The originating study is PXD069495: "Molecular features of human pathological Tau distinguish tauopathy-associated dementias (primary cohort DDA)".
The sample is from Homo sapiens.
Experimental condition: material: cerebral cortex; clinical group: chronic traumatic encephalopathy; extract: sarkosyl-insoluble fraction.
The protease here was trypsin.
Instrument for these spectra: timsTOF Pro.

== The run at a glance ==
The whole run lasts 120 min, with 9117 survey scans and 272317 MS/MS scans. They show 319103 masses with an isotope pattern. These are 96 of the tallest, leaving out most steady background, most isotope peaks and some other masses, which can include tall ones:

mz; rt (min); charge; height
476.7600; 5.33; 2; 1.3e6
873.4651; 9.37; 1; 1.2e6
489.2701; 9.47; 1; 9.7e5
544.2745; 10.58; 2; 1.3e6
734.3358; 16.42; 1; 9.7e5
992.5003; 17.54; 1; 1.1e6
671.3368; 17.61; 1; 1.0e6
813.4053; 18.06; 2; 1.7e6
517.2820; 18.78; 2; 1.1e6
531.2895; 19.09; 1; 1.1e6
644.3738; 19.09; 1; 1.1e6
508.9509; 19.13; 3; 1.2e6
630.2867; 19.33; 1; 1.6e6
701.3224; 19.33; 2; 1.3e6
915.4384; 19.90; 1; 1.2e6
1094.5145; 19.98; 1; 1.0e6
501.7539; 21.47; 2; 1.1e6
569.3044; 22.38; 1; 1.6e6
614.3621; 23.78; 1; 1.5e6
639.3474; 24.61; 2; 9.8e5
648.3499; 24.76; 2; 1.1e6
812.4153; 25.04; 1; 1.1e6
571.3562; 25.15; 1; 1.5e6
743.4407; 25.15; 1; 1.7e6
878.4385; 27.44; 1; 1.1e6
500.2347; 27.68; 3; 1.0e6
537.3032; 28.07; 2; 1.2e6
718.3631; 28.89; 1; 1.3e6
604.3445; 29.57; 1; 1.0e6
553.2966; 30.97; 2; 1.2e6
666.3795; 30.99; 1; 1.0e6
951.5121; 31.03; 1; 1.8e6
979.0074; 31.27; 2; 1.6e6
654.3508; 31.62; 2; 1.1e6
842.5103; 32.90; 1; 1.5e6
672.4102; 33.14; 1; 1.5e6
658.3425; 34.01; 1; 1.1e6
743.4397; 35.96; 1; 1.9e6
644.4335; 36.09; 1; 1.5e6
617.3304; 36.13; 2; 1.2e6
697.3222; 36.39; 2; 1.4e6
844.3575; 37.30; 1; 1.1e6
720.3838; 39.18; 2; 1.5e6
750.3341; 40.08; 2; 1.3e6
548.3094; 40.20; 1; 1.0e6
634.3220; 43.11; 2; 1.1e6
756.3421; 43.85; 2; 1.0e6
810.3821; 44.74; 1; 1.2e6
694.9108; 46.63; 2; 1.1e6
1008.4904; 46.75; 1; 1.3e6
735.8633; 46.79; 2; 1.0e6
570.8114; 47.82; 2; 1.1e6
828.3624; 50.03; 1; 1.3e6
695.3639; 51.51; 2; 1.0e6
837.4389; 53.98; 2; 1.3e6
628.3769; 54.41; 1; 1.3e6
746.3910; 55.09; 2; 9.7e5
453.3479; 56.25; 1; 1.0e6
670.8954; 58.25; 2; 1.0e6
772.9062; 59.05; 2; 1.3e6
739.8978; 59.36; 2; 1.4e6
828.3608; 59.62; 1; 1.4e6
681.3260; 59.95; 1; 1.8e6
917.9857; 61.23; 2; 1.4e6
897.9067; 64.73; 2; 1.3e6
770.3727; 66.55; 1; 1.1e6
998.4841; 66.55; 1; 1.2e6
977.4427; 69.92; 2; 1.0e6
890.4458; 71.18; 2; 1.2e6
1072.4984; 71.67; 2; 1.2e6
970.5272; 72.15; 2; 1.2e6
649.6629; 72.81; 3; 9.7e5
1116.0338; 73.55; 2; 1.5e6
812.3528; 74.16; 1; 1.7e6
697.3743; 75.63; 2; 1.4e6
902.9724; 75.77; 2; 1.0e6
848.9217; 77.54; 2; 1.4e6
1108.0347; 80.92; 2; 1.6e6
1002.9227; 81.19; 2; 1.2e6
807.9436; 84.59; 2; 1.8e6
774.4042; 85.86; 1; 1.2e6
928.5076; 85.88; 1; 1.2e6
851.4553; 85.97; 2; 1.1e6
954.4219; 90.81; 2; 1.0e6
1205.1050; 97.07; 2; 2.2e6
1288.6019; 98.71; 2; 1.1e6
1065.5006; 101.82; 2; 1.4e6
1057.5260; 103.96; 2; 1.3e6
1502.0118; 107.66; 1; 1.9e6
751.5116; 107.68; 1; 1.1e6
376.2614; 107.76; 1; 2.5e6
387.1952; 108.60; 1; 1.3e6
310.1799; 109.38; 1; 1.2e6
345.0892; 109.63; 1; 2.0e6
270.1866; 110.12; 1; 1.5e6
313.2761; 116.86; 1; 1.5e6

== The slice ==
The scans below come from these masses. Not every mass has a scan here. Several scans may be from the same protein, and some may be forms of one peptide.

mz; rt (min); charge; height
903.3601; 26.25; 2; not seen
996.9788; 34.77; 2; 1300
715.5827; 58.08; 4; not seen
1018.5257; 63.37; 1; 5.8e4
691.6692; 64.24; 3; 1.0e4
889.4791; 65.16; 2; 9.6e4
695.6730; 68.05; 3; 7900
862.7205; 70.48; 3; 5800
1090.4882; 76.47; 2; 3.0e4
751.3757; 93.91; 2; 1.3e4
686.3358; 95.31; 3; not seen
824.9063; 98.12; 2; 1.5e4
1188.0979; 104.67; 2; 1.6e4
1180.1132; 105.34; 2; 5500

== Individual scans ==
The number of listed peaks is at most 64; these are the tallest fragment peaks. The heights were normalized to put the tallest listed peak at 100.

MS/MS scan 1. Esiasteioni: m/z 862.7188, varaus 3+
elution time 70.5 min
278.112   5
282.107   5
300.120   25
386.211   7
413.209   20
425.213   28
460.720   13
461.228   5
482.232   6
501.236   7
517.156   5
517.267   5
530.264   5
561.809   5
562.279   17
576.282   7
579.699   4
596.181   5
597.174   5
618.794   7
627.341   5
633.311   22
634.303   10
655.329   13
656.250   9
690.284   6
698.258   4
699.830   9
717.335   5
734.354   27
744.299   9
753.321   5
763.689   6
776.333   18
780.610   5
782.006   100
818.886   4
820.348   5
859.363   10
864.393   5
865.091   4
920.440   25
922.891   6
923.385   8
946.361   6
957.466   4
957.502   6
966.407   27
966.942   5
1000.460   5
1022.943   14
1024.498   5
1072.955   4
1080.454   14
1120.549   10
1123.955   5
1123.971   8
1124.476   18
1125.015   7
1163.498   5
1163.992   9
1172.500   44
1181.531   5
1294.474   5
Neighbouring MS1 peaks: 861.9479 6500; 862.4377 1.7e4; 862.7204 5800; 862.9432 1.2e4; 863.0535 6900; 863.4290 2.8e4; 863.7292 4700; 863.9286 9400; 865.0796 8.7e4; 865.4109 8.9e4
Ion assignments: y3 (425.213) | y4 (562.279) | y5 (633.311) | y6 (734.354) | y7 (920.440) | y7++ (460.720) | y8++ (517.267) | y9 (1120.549) | y11++ (699.830) | y15++ (922.891) | y16++ (966.407) | y17++ (1022.943) | y18++ (1080.454) | y19++ (1123.971) | y20++ (1172.500) | y20+++ (782.006) | b6 (655.329) | y6-NH3 (717.335) | y20-H2O++ (1163.498) | y20-NH3++ (1163.992) | int(PSD-H2O) (282.107) | int(PSD) (300.120) | y15++ 13C (923.385) | y19++ 13C (1124.476)
Best hit: LEPSDLSEDSDYDSIWTAHSYR (prob. 99%)
From: Rho guanine nucleotide exchange factor 7 (ARHGEF7, Q14155)

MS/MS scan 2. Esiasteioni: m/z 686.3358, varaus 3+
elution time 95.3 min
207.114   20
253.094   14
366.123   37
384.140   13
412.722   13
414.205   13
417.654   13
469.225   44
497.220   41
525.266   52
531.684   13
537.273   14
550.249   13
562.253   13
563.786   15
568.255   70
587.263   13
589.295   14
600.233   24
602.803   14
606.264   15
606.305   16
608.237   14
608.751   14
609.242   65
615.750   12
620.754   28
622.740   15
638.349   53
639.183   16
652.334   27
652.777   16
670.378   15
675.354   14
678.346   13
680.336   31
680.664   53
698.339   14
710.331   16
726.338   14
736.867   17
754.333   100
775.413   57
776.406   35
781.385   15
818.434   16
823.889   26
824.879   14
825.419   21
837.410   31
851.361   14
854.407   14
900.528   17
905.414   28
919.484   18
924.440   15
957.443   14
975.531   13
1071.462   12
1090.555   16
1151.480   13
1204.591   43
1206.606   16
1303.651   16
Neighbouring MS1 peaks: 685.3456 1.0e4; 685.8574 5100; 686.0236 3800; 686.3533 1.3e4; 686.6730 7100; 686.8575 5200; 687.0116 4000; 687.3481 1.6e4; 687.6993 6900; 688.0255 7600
Ion assignments: y4 (525.266) | y5 (638.349) | y6 (775.413) | y8 (975.531) | y9 (1090.555) | y10 (1204.591) | y10++ (602.803) | y11 (1303.651) | y11++ (652.334) | b2 (253.094) | b3 (384.140) | b4 (497.220) | b5 (568.255) | b6 (754.333) | b12++ (710.331) | b14++ (823.889) | b15++ (905.414) | y9-NH3++ (537.273) | y12-NH3++ (736.867) | b3-H2O (366.123) | b5-H2O (550.249) | b10-H2O (1151.480) | a4 (469.225) | a6 (726.338) | prec-H2O+++ (680.336) | prec-NH3+++ (680.664)
Best hit: HDMLAWVNDSLHLNYTK (prob. 99%)
From: Microtubule-associated protein RP/EB family member 3 (MAPRE3, Q9UPY8)

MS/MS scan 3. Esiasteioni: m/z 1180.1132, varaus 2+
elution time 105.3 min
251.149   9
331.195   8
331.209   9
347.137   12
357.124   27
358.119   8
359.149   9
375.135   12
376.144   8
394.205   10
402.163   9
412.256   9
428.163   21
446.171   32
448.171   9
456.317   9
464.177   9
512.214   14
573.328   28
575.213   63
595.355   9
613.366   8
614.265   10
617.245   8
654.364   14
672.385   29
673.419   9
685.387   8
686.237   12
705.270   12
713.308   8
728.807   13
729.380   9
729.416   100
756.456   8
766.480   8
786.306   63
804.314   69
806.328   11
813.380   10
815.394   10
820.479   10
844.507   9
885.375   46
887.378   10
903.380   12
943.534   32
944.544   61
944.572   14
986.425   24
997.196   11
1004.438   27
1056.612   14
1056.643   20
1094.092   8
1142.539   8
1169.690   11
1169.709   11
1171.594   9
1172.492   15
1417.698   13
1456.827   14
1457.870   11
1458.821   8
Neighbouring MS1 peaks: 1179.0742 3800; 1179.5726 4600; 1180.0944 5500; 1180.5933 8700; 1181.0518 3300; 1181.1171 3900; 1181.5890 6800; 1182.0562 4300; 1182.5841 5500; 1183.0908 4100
Ion assignments: y3 (331.195) | y5 (573.328) | y6 (672.385) | y7 (729.416) | y9 (943.534) | y10 (1056.643) | y11 (1169.709) | y13 (1456.827) | b3 (375.135) | b4 (446.171) | b5 (575.213) | b7 (804.314) | b8 (903.380) | b9 (1004.438) | y15-NH3++ (820.479) | b3-H2O (357.124) | b4-H2O (428.163) | b6-NH3 (686.237) | b7-H2O (786.306) | b8-H2O (885.375) | b9-H2O (986.425) | b10-H2O (1172.492) | a3 (347.137) | prec-NH3++ (1171.594) | int(NSAE) (402.163)
Best hit: [Acetyl]-MNSAEQTVTWLITLGVLESPK (prob. 99%)
From: Rho guanine nucleotide exchange factor 7 (ARHGEF7, Q14155)

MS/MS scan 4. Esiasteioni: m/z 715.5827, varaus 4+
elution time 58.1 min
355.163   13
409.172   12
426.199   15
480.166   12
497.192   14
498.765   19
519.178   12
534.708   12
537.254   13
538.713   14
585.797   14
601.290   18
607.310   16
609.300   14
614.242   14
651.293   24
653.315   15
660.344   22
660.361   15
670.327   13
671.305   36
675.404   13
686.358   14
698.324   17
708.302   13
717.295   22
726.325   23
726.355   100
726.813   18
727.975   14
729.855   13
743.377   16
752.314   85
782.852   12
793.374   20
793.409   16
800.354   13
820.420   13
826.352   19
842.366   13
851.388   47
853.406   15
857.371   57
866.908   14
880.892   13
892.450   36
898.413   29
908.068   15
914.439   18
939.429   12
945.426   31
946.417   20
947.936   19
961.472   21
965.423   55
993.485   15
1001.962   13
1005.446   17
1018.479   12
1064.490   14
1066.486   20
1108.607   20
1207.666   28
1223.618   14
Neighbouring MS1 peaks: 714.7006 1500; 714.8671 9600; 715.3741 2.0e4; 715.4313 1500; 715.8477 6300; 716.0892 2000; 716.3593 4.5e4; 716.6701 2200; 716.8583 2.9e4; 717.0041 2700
Ion assignments: y5 (671.305) | y6 (800.354) | y7 (857.371) | y12++ (726.813) | y15++ (898.413) | y16++ (947.936) | b4 (497.192) | b7 (752.314) | b8 (851.388) | b8++ (426.199) | b9 (965.423) | b10 (1064.490) | b16++ (880.892) | b17++ (945.426) | b18++ (1001.962) | y5-CH4SO (607.310) | y7-CH4SO (793.374) | y16-NH3++ (939.429) | b4-NH3 (480.166)
Best hit: C[Propionamide]ANHPSAVNVLTEHSEELGEFM[Oxidation]ETK (prob. 90%)
From: Rho guanine nucleotide exchange factor 7 (ARHGEF7, Q14155)

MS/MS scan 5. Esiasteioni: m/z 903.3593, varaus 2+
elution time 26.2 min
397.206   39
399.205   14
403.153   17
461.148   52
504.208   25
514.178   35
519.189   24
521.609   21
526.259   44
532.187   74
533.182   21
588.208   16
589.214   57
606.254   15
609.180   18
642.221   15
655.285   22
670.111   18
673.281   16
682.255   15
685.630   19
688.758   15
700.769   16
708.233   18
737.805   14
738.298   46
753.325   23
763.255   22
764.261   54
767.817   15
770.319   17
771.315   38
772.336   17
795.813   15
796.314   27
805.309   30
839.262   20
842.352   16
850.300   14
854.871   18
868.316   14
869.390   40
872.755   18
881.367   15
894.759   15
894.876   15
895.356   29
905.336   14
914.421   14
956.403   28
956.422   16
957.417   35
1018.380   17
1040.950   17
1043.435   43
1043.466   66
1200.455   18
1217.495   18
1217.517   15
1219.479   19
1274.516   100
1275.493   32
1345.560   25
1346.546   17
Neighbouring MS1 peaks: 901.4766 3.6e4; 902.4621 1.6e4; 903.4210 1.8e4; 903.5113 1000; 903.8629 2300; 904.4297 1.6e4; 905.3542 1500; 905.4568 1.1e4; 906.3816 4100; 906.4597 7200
Ion assignments: y3 (397.206) | y4 (526.259) | y5 (655.285) | y6 (770.319) | y7 (869.390) | y8 (956.422) | y9 (1043.466) | y10 (1217.495) | y11 (1274.516) | y12 (1345.560) | y12++ (673.281) | y13++ (737.805) | b4 (461.148) | b5 (532.187) | b6 (589.214) | b7 (763.255) | b8 (850.300) | y10-NH3 (1200.455) | b5-H2O (514.178) | b10-H2O (1018.380)
Best hit: SEDEAGC[Propionamide]SSVDEESYK (prob. 99%)
From: Arginine/serine-rich coiled-coil protein 2 (RSRC2, Q7L4I2)

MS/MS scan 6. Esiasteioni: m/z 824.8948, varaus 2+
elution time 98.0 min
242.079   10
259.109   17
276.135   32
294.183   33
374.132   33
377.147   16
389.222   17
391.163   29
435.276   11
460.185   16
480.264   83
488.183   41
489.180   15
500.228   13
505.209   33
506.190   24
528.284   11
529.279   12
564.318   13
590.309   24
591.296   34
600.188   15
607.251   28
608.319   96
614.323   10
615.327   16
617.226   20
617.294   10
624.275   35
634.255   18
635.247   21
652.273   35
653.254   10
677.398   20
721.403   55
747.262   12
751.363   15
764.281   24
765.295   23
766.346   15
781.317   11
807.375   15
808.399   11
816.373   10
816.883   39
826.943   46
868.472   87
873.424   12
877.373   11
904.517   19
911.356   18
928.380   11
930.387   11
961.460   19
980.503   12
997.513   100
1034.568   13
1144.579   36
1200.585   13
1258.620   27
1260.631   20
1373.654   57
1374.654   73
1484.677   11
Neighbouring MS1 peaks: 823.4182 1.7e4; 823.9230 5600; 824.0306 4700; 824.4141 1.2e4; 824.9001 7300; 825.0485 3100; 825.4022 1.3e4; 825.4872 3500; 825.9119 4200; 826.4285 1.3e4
Ion assignments: y2 (294.183) | y3 (480.264) | y4 (608.319) | y5 (721.403) | y6 (868.472) | y7 (997.513) | y8 (1144.579) | y9 (1258.620) | y10 (1373.654) | y11++ (751.363) | b2 (276.135) | b3 (391.163) | b4 (505.209) | b5 (652.273) | b6 (781.317) | b7 (928.380) | y4-H2O (590.309) | y4-NH3 (591.296) | y7-NH3 (980.503) | b2-NH3 (259.109) | b3-NH3 (374.132) | b4-NH3 (488.183) | b5-H2O (634.255) | b5-NH3 (635.247) | b6-NH3 (764.281) | b7-NH3 (911.356) | b11-H2O (1484.677) | a5 (624.275) | prec-NH3++ (816.373) | int(DNF) (377.147) | int(FIQ) (389.222) | int(DNFE) (506.190) | y10 13C (1374.654)
Best hit: FQDNFEFIQWFK (prob. 99%)
From: Microtubule-associated protein RP/EB family member 3 (MAPRE3, Q9UPY8)

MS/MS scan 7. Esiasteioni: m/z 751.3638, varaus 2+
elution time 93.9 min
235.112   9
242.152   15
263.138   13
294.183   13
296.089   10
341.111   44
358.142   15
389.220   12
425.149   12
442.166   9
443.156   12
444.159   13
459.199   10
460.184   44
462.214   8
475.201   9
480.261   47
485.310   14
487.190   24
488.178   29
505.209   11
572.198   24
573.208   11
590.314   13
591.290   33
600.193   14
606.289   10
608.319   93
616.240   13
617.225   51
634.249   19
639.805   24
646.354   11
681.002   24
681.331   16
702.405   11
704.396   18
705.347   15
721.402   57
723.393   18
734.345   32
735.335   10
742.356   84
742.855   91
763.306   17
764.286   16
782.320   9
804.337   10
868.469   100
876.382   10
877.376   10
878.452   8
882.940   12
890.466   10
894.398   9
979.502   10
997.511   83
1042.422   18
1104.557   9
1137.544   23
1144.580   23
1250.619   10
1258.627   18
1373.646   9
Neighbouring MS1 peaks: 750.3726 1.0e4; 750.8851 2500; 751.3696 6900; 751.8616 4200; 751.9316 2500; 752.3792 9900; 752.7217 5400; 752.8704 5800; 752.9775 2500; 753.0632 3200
Against scan 6, this peptide measures about 147.06 Da lighter. Shared peaks include scan 6's y3, y4, y5, y6, y7, y8, y9 and y10. Moved by the same mass: scan 6's b4 to 358.142 (b3 here), b5 to 505.209 (b4 here), b6 to 634.249 (b5 here).
Ion assignments: y2 (294.183) | y3 (480.261) | y4 (608.319) | y5 (721.402) | y6 (868.469) | y7 (997.511) | y8 (1144.580) | y9 (1258.627) | y10 (1373.646) | b3 (358.142) | b4 (505.209) | b5 (634.249) | b7 (894.398) | y4-NH3 (591.290) | y7-H2O (979.502) | b3-NH3 (341.111) | b4-H2O (487.190) | b4-NH3 (488.178) | b5-H2O (616.240) | b5-NH3 (617.225) | b6-H2O (763.306) | b6-NH3 (764.286) | b7-H2O (876.382) | b7-NH3 (877.376) | prec-H2O++ (742.356) | prec-NH3++ (742.855) | int(IQ) (242.152) | int(FIQ) (389.220) | int(QWF) (462.214)
Best hit: QDNFEFIQWFK (prob. 99%)
From: Microtubule-associated protein RP/EB family member 3 (MAPRE3, Q9UPY8)

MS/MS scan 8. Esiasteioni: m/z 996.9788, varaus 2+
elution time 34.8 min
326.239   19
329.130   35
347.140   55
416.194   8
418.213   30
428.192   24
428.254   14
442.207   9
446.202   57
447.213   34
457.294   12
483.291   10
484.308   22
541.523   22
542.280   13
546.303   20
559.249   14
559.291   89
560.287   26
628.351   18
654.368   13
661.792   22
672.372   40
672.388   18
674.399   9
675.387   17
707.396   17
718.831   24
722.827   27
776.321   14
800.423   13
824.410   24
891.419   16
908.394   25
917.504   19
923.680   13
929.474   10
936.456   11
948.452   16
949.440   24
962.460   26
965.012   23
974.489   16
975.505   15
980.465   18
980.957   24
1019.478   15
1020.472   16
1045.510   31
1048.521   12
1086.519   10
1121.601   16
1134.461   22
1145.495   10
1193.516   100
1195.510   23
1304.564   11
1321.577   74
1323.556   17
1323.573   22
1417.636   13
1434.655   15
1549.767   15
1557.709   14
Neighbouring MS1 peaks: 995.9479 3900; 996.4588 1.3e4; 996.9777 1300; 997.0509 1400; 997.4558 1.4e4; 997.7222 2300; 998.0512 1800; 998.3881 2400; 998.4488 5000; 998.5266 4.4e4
Ion assignments: y3 (418.213) | y4 (546.303) | y7 (891.419) | y8 (948.452) | y9 (1019.478) | y10 (1193.516) | y11 (1321.577) | y12 (1434.655) | b3 (347.140) | b4 (446.202) | b5 (559.291) | b6 (672.372) | b7 (800.423) | b8 (974.489) | b9 (1045.510) | y11-NH3 (1304.564) | y12-NH3 (1417.636) | b3-H2O (329.130) | b4-H2O (428.192) | b6-H2O (654.368) | b14-H2O (1557.709) | int(IQC[Propionamide]) (416.194) | int(SQVL) (428.254)
Best hit: MSQVLIQC[Propionamide]AGSEEKNER (prob. 99%)
From: Rho guanine nucleotide exchange factor 7 (ARHGEF7, Q14155)

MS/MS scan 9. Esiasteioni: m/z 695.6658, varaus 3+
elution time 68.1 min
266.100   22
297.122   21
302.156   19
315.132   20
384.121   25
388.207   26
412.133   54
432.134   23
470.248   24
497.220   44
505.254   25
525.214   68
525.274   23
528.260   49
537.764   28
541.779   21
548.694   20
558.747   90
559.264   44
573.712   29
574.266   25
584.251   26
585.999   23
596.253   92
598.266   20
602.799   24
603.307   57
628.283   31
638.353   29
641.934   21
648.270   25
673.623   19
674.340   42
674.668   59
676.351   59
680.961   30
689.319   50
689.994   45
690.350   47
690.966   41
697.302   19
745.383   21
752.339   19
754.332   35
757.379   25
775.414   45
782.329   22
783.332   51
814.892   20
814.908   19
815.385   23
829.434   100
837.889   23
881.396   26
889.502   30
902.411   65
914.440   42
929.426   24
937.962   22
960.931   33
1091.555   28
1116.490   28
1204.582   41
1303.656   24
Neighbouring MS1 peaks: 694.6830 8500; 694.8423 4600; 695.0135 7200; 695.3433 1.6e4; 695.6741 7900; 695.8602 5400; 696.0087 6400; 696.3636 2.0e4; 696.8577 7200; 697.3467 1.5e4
Relative to scan 2, the neutral mass is about 27.99 Da heavier. The peaks in common include scan 2's y4, y5, y6, y10, y10++ and y11. Shifted by that mass, divided by the ion's charge: scan 2's b3 to 412.133, b4 to 525.214, b5 to 596.253, b6 to 782.329, b14++ to 837.889.
Ion assignments: y4 (525.274) | y5 (638.353) | y6 (775.414) | y6++ (388.207) | y10 (1204.582) | y10++ (602.799) | y11 (1303.656) | y12++ (745.383) | b3 (412.133) | b4 (525.214) | b5 (596.253) | b6 (782.329) | b7 (881.396) | b14++ (837.889) | b16-H2O++ (960.931) | a4 (497.220) | a6 (754.332) | prec-NH3+++ (689.994) | int(HLNY) (528.260)
Best hit: [Formyl]-HDMLAWVNDSLHLNYTK (prob. 85%)
From: Microtubule-associated protein RP/EB family member 3 (MAPRE3, Q9UPY8)

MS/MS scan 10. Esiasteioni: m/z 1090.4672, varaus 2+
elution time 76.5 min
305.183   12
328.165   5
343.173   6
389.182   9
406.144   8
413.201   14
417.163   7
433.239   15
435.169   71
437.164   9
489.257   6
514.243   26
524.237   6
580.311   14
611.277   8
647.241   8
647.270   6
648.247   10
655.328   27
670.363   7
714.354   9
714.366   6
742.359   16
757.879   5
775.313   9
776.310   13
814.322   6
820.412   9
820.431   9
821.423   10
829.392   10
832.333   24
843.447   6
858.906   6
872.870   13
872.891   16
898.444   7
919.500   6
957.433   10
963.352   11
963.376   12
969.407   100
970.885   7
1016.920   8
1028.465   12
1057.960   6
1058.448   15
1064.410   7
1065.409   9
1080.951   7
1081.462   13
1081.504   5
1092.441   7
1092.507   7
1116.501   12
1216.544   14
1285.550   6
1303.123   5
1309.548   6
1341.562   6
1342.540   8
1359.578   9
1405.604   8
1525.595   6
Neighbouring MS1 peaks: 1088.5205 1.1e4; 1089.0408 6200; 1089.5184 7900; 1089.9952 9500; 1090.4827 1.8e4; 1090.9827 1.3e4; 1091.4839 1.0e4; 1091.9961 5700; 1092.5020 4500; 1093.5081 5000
Ion assignments: y3 (328.165) | y4 (514.243) | y6 (714.354) | y7 (829.392) | y11 (1309.548) | y13 (1525.595) | y17++ (969.407) | b6 (655.328) | b7 (742.359) | b5-H2O (524.237) | a7 (714.366) | prec-H2O++ (1081.462) | int(PSDL) (413.201)
Best hit: LEPSDLSEDSDYDSIWTAH (prob. 90%)
From: Rho guanine nucleotide exchange factor 7 (ARHGEF7, Q14155)

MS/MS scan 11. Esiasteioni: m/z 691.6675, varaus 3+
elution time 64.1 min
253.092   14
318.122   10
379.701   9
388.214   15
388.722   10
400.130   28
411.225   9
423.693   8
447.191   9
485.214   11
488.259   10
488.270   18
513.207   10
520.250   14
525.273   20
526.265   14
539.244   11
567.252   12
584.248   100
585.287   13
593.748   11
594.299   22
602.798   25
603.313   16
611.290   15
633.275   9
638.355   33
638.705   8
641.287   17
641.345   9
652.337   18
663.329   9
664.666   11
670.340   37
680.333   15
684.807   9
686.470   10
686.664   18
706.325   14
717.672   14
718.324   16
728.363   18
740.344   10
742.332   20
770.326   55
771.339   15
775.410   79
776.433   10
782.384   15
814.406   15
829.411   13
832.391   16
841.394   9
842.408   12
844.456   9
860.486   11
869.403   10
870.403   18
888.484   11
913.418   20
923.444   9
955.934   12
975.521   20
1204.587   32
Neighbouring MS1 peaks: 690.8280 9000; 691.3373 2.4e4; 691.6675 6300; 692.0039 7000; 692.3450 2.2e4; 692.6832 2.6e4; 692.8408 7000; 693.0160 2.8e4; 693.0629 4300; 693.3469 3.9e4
Against scan 2, this peptide measures about 16.00 Da heavier. The peaks in common include scan 2's b2, y4, y5, y6, y8, y10, y10++ and y11++. Moved by the same mass, divided by the ion's charge: that scan's b3 to 400.130, b4 to 513.207, b5 to 584.248, b6 to 770.326, b12++ to 718.324.
Ion assignments: y3 (411.225) | y4 (525.273) | y5 (638.355) | y6 (775.410) | y6++ (388.214) | y7 (888.484) | y8 (975.521) | y8++ (488.270) | y10 (1204.587) | y10++ (602.798) | y11++ (652.337) | b2 (253.092) | b3 (400.130) | b4 (513.207) | b5 (584.248) | b6 (770.326) | b7 (869.403) | b12++ (718.324) | b15++ (913.418) | y6-NH3++ (379.701) | y10-NH3++ (594.299) | b5-CH4SO (520.250) | b6-CH4SO (706.325) | b11-NH3++ (641.287) | a4 (485.214) | a6 (742.332) | int(DM[Oxidation]LA) (447.191)
Best hit: HDM[Oxidation]LAWVNDSLHLNYTK (prob. 99%)
From: Microtubule-associated protein RP/EB family member 3 (MAPRE3, Q9UPY8)

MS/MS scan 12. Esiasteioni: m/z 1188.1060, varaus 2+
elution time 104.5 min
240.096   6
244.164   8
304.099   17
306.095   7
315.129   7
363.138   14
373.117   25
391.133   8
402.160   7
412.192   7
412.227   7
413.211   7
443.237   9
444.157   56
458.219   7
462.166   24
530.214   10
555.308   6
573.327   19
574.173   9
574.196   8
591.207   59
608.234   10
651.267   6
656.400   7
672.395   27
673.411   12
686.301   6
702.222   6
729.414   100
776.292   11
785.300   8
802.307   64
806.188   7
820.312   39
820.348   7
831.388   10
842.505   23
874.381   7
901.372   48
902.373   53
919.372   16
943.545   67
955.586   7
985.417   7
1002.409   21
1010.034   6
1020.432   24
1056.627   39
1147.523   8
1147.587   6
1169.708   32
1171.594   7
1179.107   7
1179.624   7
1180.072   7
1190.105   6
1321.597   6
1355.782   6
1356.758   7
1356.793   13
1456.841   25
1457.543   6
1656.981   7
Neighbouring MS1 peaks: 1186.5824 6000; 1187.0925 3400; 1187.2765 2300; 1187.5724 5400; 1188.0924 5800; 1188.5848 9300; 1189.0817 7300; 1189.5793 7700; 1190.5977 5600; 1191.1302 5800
Relative to scan 3, the neutral mass is about 15.99 Da heavier. The peaks in common include scan 3's y5, y6, y7, y9, y10, y11 and y13. Moved by the same mass: that scan's b4 to 462.166, b5 to 591.207, b7 to 820.312, b8 to 919.372, b9 to 1020.432.
Ion assignments: y2 (244.164) | y5 (573.327) | y6 (672.395) | y7 (729.414) | y8 (842.505) | y9 (943.545) | y10 (1056.627) | y11 (1169.708) | y12 (1355.782) | y13 (1456.841) | y15 (1656.981) | b2 (304.099) | b3 (391.133) | b4 (462.166) | b5 (591.207) | b7 (820.312) | b8 (919.372) | b9 (1020.432) | y5-H2O (555.308) | b2-CH4SO (240.096) | b3-H2O (373.117) | b4-H2O (444.157) | b5-NH3 (574.173) | b7-H2O (802.307) | b8-H2O (901.372) | b8-NH3 (902.373) | b9-H2O (1002.409) | a3 (363.138) | prec-H2O++ (1179.107) | int(NSAE) (402.160)
Best hit: [Acetyl]-M[Oxidation]NSAEQTVTWLITLGVLESPK (prob. 99%)
From: Rho guanine nucleotide exchange factor 7 (ARHGEF7, Q14155)

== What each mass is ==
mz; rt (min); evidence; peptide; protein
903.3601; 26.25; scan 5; SEDEAGC[Propionamide]SSVDEESYK; RSRC2
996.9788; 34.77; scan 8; MSQVLIQC[Propionamide]AGSEEKNER; ARHGEF7
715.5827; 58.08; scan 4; C[Propionamide]ANHPSAVNVLTEHSEELGEFM[Oxidation]ETK; ARHGEF7
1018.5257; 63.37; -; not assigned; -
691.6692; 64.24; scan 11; HDM[Oxidation]LAWVNDSLHLNYTK; MAPRE3
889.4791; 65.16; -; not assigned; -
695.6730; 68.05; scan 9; [Formyl]-HDMLAWVNDSLHLNYTK; MAPRE3
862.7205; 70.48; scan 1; LEPSDLSEDSDYDSIWTAHSYR; ARHGEF7
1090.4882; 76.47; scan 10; LEPSDLSEDSDYDSIWTAH; ARHGEF7
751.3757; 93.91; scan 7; QDNFEFIQWFK; MAPRE3
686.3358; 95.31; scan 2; HDMLAWVNDSLHLNYTK; MAPRE3
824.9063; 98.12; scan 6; FQDNFEFIQWFK; MAPRE3
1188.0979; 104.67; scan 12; [Acetyl]-M[Oxidation]NSAEQTVTWLITLGVLESPK; ARHGEF7
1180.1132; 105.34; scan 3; [Acetyl]-MNSAEQTVTWLITLGVLESPK; ARHGEF7

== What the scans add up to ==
- Scans 1, 3, 4, 8, 10 and 12: 5 peptides of Rho guanine nucleotide exchange factor 7 (ARHGEF7, Q14155). These scans cover residues 1-21, 365-389, 483-499 and 765-786 of its 803 residues.
- Scans 2, 6, 7, 9 and 11: 3 peptides of Microtubule-associated protein RP/EB family member 3 (MAPRE3, Q9UPY8). These scans cover residues 18-34 and 101-112 of its 281 residues.